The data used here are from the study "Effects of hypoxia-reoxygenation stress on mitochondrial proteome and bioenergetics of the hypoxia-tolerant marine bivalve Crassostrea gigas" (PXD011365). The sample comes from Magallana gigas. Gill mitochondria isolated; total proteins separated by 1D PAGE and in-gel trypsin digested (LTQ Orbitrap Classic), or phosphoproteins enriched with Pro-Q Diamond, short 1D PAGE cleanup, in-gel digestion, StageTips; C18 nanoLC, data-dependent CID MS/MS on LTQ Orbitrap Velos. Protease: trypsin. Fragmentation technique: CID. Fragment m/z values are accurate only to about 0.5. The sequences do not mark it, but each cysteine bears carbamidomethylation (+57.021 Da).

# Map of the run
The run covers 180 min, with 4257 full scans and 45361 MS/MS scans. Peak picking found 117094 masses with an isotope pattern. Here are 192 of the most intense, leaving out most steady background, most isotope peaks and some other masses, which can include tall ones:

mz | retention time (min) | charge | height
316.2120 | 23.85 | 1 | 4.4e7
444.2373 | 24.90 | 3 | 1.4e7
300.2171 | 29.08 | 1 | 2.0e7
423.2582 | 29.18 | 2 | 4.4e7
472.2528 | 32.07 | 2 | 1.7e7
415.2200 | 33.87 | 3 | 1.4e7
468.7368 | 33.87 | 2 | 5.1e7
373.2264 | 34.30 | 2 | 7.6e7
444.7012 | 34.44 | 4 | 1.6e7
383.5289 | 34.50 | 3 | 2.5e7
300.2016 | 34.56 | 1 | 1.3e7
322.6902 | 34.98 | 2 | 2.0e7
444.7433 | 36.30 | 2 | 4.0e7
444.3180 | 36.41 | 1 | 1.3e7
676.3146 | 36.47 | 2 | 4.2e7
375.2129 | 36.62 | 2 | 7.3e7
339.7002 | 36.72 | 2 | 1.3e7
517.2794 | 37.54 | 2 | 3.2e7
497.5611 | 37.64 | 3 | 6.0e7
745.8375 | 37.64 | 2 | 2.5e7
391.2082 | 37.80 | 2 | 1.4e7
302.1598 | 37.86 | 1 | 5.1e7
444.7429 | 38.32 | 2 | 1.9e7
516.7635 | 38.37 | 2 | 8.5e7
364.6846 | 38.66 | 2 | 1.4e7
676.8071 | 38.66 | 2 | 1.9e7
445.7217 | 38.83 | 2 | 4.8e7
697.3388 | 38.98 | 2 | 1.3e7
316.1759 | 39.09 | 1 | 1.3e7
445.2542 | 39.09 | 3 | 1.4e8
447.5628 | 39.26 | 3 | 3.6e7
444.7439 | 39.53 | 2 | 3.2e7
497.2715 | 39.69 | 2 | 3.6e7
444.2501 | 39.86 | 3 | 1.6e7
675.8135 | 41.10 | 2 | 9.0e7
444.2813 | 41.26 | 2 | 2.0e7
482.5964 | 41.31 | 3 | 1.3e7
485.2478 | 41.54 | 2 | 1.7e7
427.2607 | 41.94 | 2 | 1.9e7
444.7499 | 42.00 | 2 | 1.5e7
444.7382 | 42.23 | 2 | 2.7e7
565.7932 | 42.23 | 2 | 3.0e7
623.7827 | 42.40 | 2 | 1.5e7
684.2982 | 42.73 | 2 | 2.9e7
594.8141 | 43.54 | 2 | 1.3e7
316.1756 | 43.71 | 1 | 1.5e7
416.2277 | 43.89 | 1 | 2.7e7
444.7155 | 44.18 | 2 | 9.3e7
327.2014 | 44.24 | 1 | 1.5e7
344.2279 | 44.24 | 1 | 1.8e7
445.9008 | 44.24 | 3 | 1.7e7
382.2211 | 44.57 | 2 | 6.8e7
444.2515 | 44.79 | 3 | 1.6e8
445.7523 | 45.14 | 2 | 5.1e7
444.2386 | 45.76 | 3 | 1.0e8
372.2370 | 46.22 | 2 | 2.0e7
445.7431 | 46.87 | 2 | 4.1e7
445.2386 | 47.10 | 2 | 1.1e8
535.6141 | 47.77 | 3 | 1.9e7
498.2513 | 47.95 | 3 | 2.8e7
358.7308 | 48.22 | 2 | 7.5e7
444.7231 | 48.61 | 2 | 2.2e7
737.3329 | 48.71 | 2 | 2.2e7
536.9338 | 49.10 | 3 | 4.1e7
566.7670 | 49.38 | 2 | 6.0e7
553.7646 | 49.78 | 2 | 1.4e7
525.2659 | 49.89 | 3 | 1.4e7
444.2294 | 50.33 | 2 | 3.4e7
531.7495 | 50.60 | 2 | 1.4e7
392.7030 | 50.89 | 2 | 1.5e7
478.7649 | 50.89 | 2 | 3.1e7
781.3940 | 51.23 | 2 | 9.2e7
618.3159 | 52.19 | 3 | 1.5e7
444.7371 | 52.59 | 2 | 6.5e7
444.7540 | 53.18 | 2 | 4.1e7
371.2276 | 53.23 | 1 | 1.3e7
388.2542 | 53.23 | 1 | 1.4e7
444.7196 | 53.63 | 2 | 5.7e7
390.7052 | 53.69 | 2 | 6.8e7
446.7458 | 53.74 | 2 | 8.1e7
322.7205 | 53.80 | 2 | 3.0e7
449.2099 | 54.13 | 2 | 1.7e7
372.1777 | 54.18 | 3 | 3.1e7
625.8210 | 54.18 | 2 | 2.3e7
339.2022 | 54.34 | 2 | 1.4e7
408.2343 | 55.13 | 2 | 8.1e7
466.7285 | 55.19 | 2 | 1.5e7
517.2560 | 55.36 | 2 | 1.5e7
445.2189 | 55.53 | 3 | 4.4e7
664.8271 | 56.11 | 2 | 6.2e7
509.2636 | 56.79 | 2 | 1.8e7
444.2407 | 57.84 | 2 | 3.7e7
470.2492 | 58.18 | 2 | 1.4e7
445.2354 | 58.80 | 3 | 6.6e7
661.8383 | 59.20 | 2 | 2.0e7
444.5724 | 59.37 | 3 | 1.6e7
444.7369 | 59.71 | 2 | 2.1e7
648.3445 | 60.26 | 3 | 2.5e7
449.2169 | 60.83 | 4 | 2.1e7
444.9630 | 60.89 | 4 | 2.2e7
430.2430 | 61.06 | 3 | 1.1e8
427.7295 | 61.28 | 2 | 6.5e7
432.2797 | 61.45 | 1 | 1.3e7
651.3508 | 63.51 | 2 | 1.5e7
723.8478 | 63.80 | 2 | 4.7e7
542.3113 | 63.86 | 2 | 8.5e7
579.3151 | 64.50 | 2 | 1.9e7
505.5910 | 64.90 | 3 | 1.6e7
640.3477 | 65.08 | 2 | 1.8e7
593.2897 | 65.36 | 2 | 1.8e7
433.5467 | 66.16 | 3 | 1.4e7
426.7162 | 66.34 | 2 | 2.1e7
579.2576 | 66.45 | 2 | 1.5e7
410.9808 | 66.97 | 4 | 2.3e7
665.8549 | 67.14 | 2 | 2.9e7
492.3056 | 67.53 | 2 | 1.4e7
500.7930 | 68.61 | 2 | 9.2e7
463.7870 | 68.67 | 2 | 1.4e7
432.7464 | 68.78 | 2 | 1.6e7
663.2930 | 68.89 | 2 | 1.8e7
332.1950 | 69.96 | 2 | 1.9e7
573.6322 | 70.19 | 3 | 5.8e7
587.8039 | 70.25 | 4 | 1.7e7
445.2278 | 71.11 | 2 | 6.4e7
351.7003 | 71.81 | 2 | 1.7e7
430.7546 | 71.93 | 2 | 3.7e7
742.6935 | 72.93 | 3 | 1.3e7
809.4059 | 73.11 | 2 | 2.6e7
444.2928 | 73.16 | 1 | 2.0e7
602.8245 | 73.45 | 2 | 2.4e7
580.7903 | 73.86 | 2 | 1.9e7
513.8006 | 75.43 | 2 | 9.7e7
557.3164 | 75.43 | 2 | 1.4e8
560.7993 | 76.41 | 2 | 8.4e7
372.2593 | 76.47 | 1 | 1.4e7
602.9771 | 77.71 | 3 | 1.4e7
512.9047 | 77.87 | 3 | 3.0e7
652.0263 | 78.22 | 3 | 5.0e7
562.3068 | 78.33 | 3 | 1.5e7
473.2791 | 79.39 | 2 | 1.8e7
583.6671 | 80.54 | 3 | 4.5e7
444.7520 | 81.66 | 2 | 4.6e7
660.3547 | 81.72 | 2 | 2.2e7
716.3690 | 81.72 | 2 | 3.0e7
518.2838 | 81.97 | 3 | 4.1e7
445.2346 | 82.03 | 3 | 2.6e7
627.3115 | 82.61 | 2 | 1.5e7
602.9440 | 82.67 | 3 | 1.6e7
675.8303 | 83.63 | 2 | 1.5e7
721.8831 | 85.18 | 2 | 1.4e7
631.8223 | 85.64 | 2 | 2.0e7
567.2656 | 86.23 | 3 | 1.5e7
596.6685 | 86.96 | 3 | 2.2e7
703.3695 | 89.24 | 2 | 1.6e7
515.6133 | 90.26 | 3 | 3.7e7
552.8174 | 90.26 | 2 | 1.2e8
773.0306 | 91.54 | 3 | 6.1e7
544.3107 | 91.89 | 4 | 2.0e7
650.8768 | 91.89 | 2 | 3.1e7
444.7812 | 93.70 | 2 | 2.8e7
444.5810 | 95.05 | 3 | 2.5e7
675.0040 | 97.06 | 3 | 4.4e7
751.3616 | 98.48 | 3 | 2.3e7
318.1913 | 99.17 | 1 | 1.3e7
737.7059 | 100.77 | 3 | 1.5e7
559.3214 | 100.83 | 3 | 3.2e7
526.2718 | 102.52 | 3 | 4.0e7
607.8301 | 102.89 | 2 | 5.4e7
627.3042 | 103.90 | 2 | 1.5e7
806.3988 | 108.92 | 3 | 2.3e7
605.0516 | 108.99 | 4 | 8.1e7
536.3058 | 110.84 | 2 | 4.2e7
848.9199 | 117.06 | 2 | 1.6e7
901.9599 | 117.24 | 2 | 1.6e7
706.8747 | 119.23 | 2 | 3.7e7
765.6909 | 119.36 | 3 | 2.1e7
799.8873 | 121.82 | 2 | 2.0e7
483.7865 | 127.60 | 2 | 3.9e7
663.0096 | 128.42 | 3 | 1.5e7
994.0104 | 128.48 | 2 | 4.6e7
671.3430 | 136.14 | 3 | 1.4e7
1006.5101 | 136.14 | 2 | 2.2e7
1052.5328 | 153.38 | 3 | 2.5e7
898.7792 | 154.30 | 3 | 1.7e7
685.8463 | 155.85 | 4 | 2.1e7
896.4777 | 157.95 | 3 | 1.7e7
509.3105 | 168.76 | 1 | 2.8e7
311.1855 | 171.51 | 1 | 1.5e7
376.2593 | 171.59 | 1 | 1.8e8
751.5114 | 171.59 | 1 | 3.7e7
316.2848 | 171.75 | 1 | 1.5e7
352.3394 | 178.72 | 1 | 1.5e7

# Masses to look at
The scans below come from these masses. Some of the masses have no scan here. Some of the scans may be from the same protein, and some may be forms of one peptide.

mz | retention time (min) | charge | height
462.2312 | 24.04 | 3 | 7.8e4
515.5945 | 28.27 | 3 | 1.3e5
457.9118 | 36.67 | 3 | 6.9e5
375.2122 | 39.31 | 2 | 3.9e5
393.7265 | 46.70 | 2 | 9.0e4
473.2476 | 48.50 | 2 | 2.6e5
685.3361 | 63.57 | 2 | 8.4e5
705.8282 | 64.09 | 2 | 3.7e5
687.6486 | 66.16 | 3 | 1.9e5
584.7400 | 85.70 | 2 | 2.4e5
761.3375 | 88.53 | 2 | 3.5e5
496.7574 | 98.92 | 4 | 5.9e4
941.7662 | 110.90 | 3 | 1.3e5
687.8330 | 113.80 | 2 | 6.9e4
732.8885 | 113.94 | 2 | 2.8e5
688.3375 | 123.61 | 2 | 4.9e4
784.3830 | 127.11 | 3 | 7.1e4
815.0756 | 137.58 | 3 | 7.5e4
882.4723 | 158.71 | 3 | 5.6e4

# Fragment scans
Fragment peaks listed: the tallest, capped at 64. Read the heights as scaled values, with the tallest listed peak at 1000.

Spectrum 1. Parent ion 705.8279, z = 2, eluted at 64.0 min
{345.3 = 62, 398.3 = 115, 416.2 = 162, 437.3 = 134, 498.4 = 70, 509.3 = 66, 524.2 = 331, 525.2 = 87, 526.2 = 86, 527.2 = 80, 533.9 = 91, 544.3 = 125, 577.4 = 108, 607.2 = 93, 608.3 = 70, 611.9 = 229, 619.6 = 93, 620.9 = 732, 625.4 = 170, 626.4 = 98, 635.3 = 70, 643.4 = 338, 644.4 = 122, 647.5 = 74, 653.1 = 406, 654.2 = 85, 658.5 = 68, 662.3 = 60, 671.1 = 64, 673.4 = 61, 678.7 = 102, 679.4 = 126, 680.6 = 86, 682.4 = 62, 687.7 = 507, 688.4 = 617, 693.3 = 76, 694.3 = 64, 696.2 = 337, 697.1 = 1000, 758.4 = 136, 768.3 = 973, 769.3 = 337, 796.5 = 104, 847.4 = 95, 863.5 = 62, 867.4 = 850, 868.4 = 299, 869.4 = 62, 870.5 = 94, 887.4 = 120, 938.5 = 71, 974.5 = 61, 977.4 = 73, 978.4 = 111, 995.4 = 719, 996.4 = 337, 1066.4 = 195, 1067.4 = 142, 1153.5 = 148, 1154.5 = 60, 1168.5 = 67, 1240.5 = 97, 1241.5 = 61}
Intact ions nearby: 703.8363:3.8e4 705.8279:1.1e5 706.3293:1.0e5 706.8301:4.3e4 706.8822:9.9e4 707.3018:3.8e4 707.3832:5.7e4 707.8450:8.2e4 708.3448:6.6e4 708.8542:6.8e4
Assignment: GLSSAQVDESFDR
How sure: 99%
From: Troponin T (A0A8W8N9K9, Magallana gigas)
Peak annotations: {"y3 +FDR": 437.3, "y4 +S": 524.2, "y5 +E": 653.1, "y6 +D": 768.3, "y7 +V": 867.4, "y8 +Q": 995.4, "y8^2+": 498.4, "y9 +A": 1066.4, "y9^2+": 533.9, "y10 +S": 1153.5, "y10^2+": 577.4, "y11 +S": 1240.5, "y11^2+": 620.9, "b4": 345.3, "b5 +A": 416.2, "b6 +Q": 544.3, "b7 +V": 643.4, "b8 +D": 758.4, "b9 +E": 887.4, "b10 +S": 974.5, "y5-H2O": 635.3, "y8-H2O": 977.4, "y8-NH3": 978.4, "y11-H2O^2+": 611.9, "b5-H2O": 398.3, "b7-H2O": 625.4, "b9-NH3": 870.5, "prec-H2O^2+": 697.1, "y4 M+1": 525.2, "b7 M+1": 644.4, "y5 M+1": 654.2, "y6 M+1": 769.3, "y7 M+1": 868.4, "y8 M+1": 996.4, "y9 M+1": 1067.4, "y10 M+1": 1154.5, "y11 M+1": 1241.5}

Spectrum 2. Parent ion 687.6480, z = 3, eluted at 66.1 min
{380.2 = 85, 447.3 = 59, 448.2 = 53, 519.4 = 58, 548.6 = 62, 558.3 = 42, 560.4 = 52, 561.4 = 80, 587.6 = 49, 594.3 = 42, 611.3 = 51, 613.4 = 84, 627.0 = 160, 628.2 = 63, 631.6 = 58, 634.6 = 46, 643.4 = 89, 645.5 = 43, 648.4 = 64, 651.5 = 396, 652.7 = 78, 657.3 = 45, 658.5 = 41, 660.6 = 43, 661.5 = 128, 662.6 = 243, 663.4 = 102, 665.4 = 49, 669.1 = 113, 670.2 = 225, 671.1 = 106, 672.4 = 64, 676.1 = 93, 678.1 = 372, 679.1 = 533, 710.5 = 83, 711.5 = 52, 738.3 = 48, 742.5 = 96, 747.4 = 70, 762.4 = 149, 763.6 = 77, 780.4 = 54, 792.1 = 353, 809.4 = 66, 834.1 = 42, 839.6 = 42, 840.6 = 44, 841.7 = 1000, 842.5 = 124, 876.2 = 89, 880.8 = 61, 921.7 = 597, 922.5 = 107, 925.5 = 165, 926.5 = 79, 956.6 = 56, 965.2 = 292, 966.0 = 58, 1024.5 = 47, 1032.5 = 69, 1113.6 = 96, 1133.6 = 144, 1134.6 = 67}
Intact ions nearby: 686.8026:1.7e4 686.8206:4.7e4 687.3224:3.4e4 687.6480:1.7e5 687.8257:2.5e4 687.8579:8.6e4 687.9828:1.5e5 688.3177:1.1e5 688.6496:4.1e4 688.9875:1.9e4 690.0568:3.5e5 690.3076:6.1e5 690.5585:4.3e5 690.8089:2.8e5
Assignment: CHPYIENKPIACVVCSN
How sure: 99%
From: Short-chain collagen C4 (A0A8W8JL07, Magallana gigas)
Peak annotations: {"y3 +CSN": 380.2, "y6 +CVV": 738.3, "y7 +A": 809.4, "y11^2+": 631.6, "y14^2+ +YIE": 834.1, "b4": 558.3, "b10^2+": 627.0, "b11^2+ +A": 662.6, "b12^2+ +C": 742.5, "b13^2+ +V": 792.1, "b14^2+ +V": 841.7, "b15^2+ +C": 921.7, "b16^2+ +S": 965.2, "y5-H2O": 560.4, "a5": 643.4}

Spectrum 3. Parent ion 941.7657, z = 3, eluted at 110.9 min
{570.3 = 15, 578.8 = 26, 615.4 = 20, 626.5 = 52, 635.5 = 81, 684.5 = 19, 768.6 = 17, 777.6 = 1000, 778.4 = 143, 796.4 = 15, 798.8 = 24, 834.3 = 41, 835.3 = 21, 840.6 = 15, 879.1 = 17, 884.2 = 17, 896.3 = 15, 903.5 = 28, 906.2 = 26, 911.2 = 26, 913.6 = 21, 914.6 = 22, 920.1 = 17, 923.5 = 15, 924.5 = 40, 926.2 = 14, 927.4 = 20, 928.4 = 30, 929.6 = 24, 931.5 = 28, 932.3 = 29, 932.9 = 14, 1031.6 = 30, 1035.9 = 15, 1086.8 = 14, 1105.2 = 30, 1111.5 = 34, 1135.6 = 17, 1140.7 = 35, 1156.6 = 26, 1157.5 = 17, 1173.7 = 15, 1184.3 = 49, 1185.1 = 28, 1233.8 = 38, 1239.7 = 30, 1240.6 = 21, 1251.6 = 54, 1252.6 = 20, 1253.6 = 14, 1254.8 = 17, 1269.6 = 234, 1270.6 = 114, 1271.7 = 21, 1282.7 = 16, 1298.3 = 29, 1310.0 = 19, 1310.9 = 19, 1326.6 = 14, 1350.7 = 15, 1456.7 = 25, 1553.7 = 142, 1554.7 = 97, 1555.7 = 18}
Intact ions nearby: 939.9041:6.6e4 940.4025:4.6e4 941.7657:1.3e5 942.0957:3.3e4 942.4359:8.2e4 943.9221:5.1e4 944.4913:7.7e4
Assignment: no confident match

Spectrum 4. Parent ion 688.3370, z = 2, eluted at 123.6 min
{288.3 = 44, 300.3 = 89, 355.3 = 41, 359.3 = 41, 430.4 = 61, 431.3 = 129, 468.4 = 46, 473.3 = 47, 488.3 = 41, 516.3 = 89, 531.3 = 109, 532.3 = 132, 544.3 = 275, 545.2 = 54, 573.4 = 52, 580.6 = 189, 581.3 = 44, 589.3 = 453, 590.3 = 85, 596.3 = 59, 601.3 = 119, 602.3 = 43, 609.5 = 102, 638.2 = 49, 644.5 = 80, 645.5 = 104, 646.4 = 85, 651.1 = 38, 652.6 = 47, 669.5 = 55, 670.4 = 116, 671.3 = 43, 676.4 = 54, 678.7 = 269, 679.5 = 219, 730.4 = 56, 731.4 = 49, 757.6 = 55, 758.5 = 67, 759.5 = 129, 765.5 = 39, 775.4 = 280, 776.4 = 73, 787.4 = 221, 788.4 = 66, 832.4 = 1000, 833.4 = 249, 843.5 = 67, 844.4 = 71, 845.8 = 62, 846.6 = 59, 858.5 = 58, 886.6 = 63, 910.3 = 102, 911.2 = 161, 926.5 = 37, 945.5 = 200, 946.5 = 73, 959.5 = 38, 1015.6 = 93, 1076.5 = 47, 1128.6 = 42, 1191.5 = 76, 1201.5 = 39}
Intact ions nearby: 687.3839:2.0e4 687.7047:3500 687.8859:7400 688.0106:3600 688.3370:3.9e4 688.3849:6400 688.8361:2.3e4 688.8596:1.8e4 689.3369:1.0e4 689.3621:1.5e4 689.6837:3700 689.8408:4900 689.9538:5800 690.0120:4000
Assignment: LADMLGWGDELR
How sure: 99%
From: a variant or close relative of NAD-dependent deacetylase sirtuin-2 (CGI_10012692, K1RT25, Magallana gigas)
Peak annotations: {"y2 +LR": 288.3, "y4 +DE": 532.3, "y5 +G": 589.3, "y6 +W": 775.4, "y7 +G": 832.4, "y8 +L": 945.5, "y8^2+": 473.3, "y9 +M": 1076.5, "y10 +D": 1191.5, "y10^2+": 596.3, "b3 +LAD": 300.3, "b4 +M": 431.3, "b5 +L": 544.3, "b6 +G": 601.3, "b7 +W": 787.4, "b8 +G": 844.4, "b9 +D": 959.5, "b11 +EL": 1201.5, "a5": 516.3, "a6": 573.4, "b5 M+1": 545.2, "y5 M+1": 590.3, "b6 M+1": 602.3, "y6 M+1": 776.4, "b7 M+1": 788.4, "y7 M+1": 833.4, "y8 M+1": 946.5}

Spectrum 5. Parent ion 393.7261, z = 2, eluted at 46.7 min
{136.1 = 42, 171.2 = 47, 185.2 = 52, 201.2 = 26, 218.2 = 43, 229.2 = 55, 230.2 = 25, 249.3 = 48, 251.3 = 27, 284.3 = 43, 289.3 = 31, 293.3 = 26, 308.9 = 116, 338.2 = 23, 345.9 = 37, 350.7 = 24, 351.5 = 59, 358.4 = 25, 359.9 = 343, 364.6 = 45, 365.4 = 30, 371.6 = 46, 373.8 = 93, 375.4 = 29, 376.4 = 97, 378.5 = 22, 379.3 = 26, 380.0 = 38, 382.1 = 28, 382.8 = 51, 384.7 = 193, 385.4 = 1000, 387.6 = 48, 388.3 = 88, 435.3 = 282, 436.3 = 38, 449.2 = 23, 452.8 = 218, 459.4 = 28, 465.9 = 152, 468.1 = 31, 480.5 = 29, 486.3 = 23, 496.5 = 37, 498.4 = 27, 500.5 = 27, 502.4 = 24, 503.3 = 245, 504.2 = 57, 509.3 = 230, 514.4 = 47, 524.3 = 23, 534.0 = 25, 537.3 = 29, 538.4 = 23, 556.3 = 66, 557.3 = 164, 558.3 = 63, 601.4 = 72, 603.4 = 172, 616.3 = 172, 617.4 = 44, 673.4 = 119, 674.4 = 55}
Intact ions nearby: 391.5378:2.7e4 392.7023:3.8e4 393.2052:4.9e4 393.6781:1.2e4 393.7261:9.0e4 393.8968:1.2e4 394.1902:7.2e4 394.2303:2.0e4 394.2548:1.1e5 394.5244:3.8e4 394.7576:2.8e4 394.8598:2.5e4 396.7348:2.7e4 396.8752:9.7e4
Assignment: LGIDVNR
How sure: 95%
From: glutathione transferase (A0A8W8M0E9, Magallana gigas)
Peak annotations: {"y2 +NR": 289.3, "y3 +V": 388.3, "y4 +D": 503.3, "y5 +I": 616.3, "y5^2+": 308.9, "y6 +G": 673.4, "b2 +LG": 171.2, "b3 +I": 284.3, "b5 +DV": 498.4, "prec-H2O^2+": 384.7, "y4 M+1": 504.2, "y5 M+1": 617.4, "y6 M+1": 674.4}

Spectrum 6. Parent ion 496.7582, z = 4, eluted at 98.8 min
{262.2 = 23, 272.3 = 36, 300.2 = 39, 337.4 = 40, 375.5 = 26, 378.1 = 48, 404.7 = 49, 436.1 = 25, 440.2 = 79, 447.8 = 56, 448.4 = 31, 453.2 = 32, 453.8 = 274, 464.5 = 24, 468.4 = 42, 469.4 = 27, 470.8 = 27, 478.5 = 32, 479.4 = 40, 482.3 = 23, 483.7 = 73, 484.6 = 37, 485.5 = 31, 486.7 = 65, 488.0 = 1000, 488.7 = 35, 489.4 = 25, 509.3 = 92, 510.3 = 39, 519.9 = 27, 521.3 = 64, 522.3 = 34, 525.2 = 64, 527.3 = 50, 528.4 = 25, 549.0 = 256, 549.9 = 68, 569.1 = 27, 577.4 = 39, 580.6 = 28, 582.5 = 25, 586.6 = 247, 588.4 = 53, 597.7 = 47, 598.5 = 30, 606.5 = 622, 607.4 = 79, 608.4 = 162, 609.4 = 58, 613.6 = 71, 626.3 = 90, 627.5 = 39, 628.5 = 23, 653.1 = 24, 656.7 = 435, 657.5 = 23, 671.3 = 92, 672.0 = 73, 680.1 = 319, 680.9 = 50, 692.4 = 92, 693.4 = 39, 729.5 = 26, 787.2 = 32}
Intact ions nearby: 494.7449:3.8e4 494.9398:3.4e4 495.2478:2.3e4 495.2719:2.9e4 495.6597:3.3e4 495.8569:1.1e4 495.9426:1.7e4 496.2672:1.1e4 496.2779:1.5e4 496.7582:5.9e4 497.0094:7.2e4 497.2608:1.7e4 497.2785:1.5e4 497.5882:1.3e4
Assignment: QVLADVFNLDDHKDNLK
How sure: 99%
From: Coiled-coil domain-containing protein 189 (A0A8W8KGV9, Magallana gigas)
Peak annotations: {"y10^2+": 606.5, "y11^2+ +F": 680.1, "y11^3+": 453.8, "y15^3+": 586.6, "b5": 527.3, "b6 +V": 626.3, "b5-H2O": 509.3, "b6-H2O": 608.4, "y14^3+ or y9^2+": 549.0, "y11-H2O^2+ or y11-NH3^2+": 671.3, "b6 M+1": 627.5}

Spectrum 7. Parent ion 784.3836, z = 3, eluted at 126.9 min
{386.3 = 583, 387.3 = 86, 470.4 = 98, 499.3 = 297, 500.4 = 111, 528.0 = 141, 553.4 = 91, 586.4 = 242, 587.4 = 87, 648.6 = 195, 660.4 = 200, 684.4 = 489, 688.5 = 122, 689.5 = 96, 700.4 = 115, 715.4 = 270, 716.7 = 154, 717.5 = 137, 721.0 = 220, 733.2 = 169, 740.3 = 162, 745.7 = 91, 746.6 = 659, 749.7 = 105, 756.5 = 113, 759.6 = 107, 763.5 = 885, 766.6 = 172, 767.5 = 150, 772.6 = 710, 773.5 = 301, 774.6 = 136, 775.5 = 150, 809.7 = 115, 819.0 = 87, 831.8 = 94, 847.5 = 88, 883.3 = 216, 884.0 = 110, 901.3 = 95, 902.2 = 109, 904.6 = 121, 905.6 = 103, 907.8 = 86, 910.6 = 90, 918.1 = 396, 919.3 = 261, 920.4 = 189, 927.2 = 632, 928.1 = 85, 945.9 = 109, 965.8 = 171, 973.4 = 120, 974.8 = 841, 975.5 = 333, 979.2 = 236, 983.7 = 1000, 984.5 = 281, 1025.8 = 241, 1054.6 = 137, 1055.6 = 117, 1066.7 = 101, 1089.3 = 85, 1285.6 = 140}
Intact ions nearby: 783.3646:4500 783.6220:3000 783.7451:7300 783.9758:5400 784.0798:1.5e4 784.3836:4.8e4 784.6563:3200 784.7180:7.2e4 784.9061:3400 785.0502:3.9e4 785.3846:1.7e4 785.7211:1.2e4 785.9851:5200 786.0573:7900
Assignment: DGCEGTIKPDIVFFGESLPNR
How sure: 99%
From: NAD-dependent deacetylase sirtuin-2 (CGI_10012692, K1RT25, Magallana gigas)
Peak annotations: {"y3 +PNR": 386.3, "y4 +L": 499.3, "y5 +S": 586.4, "y6 +E": 715.4, "y7 +G": 772.6, "b12": 1285.6, "b15^2+ +FFG": 819.0, "b17^2+ +ES": 927.2, "b18^2+ +L": 983.7, "b20^2+ +PN": 1089.3, "b17-H2O^2+": 918.1, "y3 M+1": 387.3, "y4 M+1": 500.4, "y5 M+1": 587.4, "y7 M+1": 773.5}

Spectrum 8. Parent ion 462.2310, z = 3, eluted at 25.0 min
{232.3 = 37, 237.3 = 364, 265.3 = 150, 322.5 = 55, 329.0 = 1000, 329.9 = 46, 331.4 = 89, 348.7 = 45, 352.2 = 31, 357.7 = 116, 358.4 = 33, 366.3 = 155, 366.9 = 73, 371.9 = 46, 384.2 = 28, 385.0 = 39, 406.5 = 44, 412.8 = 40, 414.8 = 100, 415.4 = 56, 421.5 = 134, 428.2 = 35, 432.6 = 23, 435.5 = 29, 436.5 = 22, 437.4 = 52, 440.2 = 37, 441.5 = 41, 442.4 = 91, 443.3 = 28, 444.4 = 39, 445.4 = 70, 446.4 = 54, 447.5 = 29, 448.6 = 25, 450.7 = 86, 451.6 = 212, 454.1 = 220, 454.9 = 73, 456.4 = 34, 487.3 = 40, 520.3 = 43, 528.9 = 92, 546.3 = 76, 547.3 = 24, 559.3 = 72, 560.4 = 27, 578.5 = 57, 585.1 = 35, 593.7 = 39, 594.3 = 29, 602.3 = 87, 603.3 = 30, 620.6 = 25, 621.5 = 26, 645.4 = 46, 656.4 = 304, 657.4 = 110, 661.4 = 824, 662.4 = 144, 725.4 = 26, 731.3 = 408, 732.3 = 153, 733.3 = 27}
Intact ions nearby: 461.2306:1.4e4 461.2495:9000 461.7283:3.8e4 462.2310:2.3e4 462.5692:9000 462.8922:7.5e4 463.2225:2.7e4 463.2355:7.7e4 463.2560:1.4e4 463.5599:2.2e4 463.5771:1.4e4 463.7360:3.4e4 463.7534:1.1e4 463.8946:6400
Assignment: no reliable match

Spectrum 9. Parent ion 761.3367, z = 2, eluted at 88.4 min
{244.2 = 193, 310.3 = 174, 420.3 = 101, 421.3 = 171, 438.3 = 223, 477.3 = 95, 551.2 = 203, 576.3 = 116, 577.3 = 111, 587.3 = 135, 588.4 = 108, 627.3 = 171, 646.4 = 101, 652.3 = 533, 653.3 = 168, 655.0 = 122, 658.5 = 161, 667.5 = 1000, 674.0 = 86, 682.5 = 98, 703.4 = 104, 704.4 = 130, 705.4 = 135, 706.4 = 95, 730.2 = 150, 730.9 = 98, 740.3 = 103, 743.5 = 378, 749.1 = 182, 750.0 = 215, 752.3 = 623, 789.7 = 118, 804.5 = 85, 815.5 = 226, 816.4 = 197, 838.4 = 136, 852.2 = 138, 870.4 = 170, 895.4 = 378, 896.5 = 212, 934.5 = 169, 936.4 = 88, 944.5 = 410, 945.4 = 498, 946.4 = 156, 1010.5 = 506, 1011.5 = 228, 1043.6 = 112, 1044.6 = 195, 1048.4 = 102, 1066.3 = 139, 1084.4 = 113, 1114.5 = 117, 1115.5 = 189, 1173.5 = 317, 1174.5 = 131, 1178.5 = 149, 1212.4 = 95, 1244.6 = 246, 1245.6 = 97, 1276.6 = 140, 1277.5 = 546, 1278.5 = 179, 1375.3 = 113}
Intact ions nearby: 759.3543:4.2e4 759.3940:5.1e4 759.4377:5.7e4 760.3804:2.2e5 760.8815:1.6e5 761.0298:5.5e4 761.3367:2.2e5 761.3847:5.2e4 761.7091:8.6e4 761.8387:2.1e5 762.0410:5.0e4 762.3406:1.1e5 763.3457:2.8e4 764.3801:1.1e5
Assignment: TSCYDGWTIQYK
How sure: 99%
From: Short-chain collagen C4 (A0A8W8JL07, Magallana gigas)
Peak annotations: {"y2 +YK": 310.3, "y3 +Q": 438.3, "y4 +I": 551.2, "y5 +T": 652.3, "y6 +W": 838.4, "y7 +G": 895.4, "y8 +D": 1010.5, "y9 +Y": 1173.5, "y9^2+": 587.3, "y10^2+ +C": 667.5, "b5": 627.3, "b7 +GW": 870.4, "b9 +TI": 1084.4, "b10 +Q": 1212.4, "y3-NH3": 421.3, "b7-H2O": 852.2, "b9-H2O": 1066.3, "prec-H2O^2+": 752.3, "y5 M+1": 653.3, "y7 M+1": 896.5, "y8 M+1": 1011.5, "y9 M+1": 1174.5}

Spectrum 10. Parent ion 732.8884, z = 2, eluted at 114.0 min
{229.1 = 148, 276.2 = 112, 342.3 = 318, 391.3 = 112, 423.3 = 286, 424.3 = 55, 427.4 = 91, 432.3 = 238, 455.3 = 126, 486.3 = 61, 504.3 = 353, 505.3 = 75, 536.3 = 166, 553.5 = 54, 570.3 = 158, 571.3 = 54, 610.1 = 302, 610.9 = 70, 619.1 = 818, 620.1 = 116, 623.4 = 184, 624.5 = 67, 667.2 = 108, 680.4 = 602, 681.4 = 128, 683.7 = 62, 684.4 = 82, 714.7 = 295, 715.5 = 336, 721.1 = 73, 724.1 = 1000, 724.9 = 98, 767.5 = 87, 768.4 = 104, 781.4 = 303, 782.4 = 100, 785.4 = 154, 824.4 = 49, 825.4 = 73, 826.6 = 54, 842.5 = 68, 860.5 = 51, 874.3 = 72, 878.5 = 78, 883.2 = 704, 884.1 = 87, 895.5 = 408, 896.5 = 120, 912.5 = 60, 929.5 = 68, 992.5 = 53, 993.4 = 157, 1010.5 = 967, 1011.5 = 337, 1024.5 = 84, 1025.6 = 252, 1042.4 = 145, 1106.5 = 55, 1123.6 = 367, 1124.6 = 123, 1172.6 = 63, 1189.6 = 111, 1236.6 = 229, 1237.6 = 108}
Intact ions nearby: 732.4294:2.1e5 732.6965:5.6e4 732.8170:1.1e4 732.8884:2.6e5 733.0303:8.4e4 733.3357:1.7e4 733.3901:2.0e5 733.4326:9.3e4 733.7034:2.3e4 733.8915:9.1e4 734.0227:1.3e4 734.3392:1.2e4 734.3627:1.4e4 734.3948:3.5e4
Assignment: VELLDNTGSLFTR
How sure: 99%
From: Short-chain collagen C4 (A0A8W8JL07, Magallana gigas)
Peak annotations: {"y2 +TR": 276.2, "y3 +F": 423.3, "y4 +L": 536.3, "y5 +S": 623.4, "y6 +G": 680.4, "y7 +T": 781.4, "y7^2+": 391.3, "y8 +N": 895.5, "y9 +D": 1010.5, "y10 +L": 1123.6, "y11 +L": 1236.6, "y11^2+": 619.1, "y12^2+ +E": 683.7, "b2 +VE": 229.1, "b3 +L": 342.3, "b4 +L": 455.3, "b5 +D": 570.3, "b6 +N": 684.4, "b7 +T": 785.4, "b8 +G": 842.5, "b9 +S": 929.5, "b10 +L": 1042.4, "b11 +F": 1189.6, "y8-NH3": 878.5, "y9-H2O": 992.5, "y9-NH3": 993.4, "y10-NH3": 1106.5, "b7-H2O": 767.5, "b7-NH3": 768.4, "b8-H2O": 824.4, "b8-NH3": 825.4, "b9-NH3": 912.5, "b10-H2O": 1024.5, "b11-NH3": 1172.6, "prec-H2O^2+": 724.1, "y3 M+1": 424.3, "b5 M+1": 571.3, "y5 M+1": 624.5, "y6 M+1": 681.4, "y7 M+1": 782.4, "y8 M+1": 896.5, "y9 M+1": 1011.5, "y10 M+1": 1124.6, "y11 M+1": 1237.6}

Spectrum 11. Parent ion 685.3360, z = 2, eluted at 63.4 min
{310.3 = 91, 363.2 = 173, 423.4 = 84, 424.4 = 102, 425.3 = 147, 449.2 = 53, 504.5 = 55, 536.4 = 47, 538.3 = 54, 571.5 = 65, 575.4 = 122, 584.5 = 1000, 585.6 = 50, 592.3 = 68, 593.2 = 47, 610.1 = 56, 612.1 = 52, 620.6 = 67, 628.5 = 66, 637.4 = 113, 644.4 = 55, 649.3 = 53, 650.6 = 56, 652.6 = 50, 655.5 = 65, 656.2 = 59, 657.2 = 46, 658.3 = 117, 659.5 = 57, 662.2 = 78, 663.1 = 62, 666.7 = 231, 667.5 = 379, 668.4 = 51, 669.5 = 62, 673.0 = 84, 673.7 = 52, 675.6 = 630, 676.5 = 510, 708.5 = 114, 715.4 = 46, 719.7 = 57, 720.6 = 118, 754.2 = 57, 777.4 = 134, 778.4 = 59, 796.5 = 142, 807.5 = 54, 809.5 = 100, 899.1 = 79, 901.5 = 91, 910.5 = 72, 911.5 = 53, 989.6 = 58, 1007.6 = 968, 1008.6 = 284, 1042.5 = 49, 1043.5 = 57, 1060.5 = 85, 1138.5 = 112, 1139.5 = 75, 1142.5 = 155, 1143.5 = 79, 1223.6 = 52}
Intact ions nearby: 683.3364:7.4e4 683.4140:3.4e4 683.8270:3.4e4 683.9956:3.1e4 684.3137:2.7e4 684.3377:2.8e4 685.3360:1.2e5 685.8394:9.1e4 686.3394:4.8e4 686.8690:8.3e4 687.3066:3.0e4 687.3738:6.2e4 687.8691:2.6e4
Assignment: SDCPTTATLIYK
How sure: 99%
From: Short-chain collagen C4 (A0A8W8JL07, Magallana gigas)
Peak annotations: {"y2 +YK": 310.3, "y3 +I": 423.4, "y4 +L": 536.4, "y5 +T": 637.4, "y6 +A": 708.5, "y7 +T": 809.5, "y8 +T": 910.5, "y9 +P": 1007.6, "y9^2+": 504.5, "y10^2+ +C": 584.5, "b3 +SDC": 363.2, "b6 +PTT": 662.2, "b10": 1060.5, "b11 +Y": 1223.6, "y9-H2O": 989.6, "y10-H2O^2+": 575.4, "b6-H2O": 644.4, "b7-H2O": 715.4, "b10-H2O": 1042.5, "y8 M+1": 911.5, "y9 M+1": 1008.6}

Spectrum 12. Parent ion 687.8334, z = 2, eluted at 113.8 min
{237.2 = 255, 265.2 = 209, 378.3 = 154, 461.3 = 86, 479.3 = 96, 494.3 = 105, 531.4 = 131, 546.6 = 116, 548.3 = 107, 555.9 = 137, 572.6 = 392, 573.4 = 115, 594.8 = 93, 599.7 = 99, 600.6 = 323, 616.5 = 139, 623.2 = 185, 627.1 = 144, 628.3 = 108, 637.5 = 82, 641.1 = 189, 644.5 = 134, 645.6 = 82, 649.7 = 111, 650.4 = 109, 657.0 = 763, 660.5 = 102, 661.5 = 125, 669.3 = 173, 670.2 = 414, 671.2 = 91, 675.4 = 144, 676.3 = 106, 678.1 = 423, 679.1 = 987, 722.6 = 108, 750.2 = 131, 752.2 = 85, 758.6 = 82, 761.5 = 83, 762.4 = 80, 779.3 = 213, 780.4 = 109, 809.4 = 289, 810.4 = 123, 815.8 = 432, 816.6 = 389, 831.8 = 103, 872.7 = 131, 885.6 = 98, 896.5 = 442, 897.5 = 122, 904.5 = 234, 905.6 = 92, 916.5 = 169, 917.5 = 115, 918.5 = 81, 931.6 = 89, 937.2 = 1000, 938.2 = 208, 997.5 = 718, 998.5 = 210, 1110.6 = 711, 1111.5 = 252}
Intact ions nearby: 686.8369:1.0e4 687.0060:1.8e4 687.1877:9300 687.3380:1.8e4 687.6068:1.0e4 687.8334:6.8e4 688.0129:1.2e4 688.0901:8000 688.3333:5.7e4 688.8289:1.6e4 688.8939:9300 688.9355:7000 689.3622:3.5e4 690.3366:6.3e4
Assignment: TYLTSWEEFAK
How sure: 99%
From: Signal recognition particle 9 kDa protein (CGI_10010631, K1QCN0, Magallana gigas)
Peak annotations: {"y4": 494.3, "y5 +E": 623.2, "y6 +W": 809.4, "y7 +S": 896.5, "y8 +T": 997.5, "y9 +L": 1110.6, "y9^2+": 555.9, "y10^2+ +Y": 637.5, "b2 +TY": 265.2, "b3 +L": 378.3, "b4 +T": 479.3, "b4-H2O": 461.3, "b5-H2O": 548.3, "a2": 237.2, "prec-H2O^2+": 679.1, "y6 M+1": 810.4, "y7 M+1": 897.5, "y8 M+1": 998.5, "y9 M+1": 1111.5}

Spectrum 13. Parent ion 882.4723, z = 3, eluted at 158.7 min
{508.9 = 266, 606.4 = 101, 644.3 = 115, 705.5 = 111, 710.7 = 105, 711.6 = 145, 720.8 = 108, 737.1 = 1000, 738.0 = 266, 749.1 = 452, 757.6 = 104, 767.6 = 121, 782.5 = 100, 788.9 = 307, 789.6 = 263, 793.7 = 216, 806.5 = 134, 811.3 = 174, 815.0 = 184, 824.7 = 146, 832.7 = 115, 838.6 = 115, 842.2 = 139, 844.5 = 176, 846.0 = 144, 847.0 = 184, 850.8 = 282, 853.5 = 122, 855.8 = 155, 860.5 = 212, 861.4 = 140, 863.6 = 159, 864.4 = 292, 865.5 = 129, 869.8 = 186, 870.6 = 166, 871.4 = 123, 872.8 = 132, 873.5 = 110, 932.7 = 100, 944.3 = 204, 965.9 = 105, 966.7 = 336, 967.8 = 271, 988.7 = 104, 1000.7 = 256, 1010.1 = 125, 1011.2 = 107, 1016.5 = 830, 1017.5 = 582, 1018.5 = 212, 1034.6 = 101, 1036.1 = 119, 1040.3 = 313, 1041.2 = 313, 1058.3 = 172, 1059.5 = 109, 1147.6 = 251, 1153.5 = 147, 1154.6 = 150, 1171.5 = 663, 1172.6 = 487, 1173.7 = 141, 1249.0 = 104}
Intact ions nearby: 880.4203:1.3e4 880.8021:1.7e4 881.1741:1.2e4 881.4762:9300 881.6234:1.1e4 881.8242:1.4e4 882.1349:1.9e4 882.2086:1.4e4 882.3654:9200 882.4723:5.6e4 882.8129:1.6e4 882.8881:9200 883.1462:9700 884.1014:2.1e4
Assignment: TDSINILSDVLPEVMPLTVLQSMK as its M+2 isotope
How sure: 90%
From: glutathione transferase (A0A8W8M0E9, Magallana gigas)
Peak annotations: {"y5": 606.4, "y6 +V": 705.5, "y7 +T": 806.5, "y9 +PL": 1016.5, "y10 +M": 1147.6, "y13^2+ +PEV": 737.1, "y14^2+ +L": 793.7, "y17^2+ +SDV": 944.3, "y18^2+ +L": 1000.7, "b6": 644.3, "b8 +LS": 844.5, "b10 +DV": 1058.3, "b11 +L": 1171.5, "b14^2+ +PEV": 749.1, "b11-H2O": 1153.5, "y9 M+1": 1017.5, "b10 M+1": 1059.5, "b11 M+1": 1172.6}

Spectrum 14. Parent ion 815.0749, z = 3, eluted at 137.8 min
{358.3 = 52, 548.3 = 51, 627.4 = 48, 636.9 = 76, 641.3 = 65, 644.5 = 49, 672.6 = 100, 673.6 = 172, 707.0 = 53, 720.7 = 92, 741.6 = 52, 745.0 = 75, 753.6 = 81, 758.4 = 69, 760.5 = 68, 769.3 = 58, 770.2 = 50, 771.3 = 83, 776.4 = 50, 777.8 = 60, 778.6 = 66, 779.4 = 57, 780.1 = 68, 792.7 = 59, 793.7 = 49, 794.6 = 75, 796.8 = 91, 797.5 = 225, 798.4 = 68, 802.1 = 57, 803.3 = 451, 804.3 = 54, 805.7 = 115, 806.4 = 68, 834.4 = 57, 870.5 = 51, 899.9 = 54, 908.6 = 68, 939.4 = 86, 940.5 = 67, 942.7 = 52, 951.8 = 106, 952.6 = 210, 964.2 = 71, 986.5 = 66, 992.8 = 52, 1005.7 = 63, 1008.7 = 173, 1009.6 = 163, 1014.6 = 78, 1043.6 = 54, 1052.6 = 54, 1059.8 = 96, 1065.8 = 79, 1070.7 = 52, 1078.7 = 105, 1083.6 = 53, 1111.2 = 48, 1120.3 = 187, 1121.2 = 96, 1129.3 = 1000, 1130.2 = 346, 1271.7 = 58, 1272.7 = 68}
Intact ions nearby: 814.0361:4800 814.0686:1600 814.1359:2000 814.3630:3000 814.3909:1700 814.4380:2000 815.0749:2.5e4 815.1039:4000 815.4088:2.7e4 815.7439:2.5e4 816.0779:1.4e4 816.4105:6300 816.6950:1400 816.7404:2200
Assignment: ENLGQVQTSLQQLDLMQTQTPA
How sure: 60%
From: Eukaryotic translation initiation factor 3 subunit M (A0A8W8MYJ5, Magallana gigas), if the peptide is right
Peak annotations: {"y7": 776.4, "b6": 641.3, "b8 +QT": 870.5, "b10 +SL": 1070.7, "b13^2+ +QQL": 720.7, "b15^2+ +DL": 834.4, "b18^2+ +MQT": 1014.6, "b19^2+ +Q": 1078.7, "b20^2+ +T": 1129.3, "y6-H2O": 627.4, "y7-H2O": 758.4, "y9-H2O": 986.5, "b9-H2O": 939.4, "b10-H2O": 1052.6, "b20-H2O^2+": 1120.3}

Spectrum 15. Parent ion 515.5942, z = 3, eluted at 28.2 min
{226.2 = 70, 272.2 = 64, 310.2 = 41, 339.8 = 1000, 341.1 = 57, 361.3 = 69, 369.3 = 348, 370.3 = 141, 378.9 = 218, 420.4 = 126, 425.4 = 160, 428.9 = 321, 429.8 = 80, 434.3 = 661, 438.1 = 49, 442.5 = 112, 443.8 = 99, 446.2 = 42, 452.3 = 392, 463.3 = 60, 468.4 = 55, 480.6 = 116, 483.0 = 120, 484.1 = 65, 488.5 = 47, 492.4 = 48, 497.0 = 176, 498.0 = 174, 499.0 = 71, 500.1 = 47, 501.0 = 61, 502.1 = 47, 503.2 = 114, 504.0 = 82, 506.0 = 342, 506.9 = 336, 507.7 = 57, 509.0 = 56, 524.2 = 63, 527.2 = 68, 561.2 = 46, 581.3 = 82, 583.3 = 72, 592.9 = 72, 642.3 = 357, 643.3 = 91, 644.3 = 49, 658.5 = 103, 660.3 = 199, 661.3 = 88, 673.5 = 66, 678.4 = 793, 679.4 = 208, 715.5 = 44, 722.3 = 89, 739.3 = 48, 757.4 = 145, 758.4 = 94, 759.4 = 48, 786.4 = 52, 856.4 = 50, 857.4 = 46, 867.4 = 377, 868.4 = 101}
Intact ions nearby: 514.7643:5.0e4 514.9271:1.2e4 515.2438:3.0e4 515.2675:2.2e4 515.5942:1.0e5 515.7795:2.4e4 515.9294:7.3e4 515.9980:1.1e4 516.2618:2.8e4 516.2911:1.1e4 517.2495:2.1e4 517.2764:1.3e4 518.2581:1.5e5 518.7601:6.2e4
Assignment: KTPAEDPQPGYVSR
How sure: 99%
From: Halomucin (A0A8W8MUW1, Magallana gigas)
Peak annotations: {"y4": 524.2, "y5 +G": 581.3, "y6 +P": 678.4, "y6^2+": 339.8, "y8^2+ +PQ": 452.3, "y12^2+": 658.5, "b5": 527.2, "b7 +DP": 739.3, "b8 +Q": 867.4, "b8^2+": 434.3, "b9^2+ +P": 483.0, "b11^2+ +GY": 592.9, "y6-H2O": 660.3, "b3-NH3": 310.2, "b8-H2O^2+": 425.4, "b6 or b12^2+": 642.3, "y6-H2O M+1": 661.3, "y6 M+1": 679.4, "b8 M+1": 868.4}

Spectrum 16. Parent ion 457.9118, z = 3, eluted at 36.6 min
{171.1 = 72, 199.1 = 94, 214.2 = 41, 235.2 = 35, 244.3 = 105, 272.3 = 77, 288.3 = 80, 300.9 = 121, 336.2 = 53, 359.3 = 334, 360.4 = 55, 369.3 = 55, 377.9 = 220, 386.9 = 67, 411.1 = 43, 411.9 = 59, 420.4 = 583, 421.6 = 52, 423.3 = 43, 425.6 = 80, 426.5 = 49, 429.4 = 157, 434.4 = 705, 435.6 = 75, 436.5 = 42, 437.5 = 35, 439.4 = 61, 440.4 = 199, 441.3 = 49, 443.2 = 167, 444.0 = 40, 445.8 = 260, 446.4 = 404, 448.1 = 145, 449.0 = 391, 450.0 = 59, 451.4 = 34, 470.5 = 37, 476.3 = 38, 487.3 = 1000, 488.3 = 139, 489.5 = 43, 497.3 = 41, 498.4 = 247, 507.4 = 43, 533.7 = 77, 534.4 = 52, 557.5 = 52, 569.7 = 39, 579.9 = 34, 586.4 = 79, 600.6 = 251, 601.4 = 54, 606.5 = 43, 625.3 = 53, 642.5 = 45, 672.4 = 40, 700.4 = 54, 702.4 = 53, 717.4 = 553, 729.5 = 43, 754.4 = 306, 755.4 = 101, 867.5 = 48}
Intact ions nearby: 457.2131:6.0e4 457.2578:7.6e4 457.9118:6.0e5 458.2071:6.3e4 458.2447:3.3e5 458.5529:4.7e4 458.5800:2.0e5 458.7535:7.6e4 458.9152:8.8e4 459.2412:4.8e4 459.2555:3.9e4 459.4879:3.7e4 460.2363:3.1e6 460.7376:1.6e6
Assignment: EKEQQEIQALR
How sure: 99%
From: Troponin T (A0A8W8N9K9, Magallana gigas)
Peak annotations: {"y2 +LR": 288.3, "y3 +A": 359.3, "y4 +Q": 487.3, "y4^2+": 244.3, "y5 +I": 600.6, "y5^2+": 300.9, "y6 +E": 729.5, "y7^2+ +Q": 429.4, "b6^2+": 386.9, "b7^2+ +I": 443.2, "b8^2+ +Q": 507.4, "b4-H2O": 497.3, "b6-H2O": 754.4, "b6-H2O^2+": 377.9, "b7-H2O^2+": 434.4, "b4-NH3 or b8-H2O^2+": 498.4, "y3 M+1": 360.4, "y4 M+1": 488.3, "y5 M+1": 601.4, "b6-H2O M+1": 755.4}

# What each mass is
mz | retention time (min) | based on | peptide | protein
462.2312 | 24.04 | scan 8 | unassigned | -
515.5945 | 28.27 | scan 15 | KTPAEDPQPGYVSR | Halomucin (A0A8W8MUW1)
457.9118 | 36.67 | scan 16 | EKEQQEIQALR | Troponin T (A0A8W8N9K9)
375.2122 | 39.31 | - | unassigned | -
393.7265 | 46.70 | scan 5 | LGIDVNR | glutathione transferase (A0A8W8M0E9)
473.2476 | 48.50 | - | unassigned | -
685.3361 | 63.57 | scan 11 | SDCPTTATLIYK | Short-chain collagen C4 (A0A8W8JL07)
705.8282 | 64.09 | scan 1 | GLSSAQVDESFDR | Troponin T (A0A8W8N9K9)
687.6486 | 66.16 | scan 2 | CHPYIENKPIACVVCSN | Short-chain collagen C4 (A0A8W8JL07)
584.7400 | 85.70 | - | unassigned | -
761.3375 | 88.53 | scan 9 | TSCYDGWTIQYK | Short-chain collagen C4 (A0A8W8JL07)
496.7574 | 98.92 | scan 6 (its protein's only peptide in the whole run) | QVLADVFNLDDHKDNLK | Coiled-coil domain-containing protein 189 (A0A8W8KGV9) (rests on one peptide)
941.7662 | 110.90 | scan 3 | unassigned | -
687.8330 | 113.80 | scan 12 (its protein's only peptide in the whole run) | TYLTSWEEFAK | Signal recognition particle 9 kDa protein (K1QCN0) (rests on one peptide)
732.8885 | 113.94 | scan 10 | VELLDNTGSLFTR | Short-chain collagen C4 (A0A8W8JL07)
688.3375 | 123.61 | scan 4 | LADMLGWGDELR | a variant or close relative of NAD-dependent deacetylase sirtuin-2 (K1RT25)
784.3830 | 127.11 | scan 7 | DGCEGTIKPDIVFFGESLPNR | NAD-dependent deacetylase sirtuin-2 (K1RT25)
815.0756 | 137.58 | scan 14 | ENLGQVQTSLQQLDLMQTQTPA (uncertain) | Eukaryotic translation initiation factor 3 subunit M (A0A8W8MYJ5), if the peptide is right
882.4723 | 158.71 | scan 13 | TDSINILSDVLPEVMPLTVLQSMK as its M+2 isotope | glutathione transferase (A0A8W8M0E9)

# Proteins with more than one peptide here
- Scans 1 and 16: 2 peptides of Troponin T (A0A8W8N9K9, Magallana gigas). These scans cover residues 78-88 and 260-272 of its 311 residues.
- Scans 2, 9, 10 and 11: 4 peptides of Short-chain collagen C4 (A0A8W8JL07, Magallana gigas). These scans cover residues 49-61, 65-76, 153-164 and 214-230 of its 230 residues.
- Scans 4 and 7: 2 peptides of NAD-dependent deacetylase sirtuin-2 (CGI_10012692, K1RT25, Magallana gigas) or of its close relatives.
- Scans 5 and 13: 2 peptides of glutathione transferase (A0A8W8M0E9, Magallana gigas). These scans cover residues 503-533 of its 1002 residues.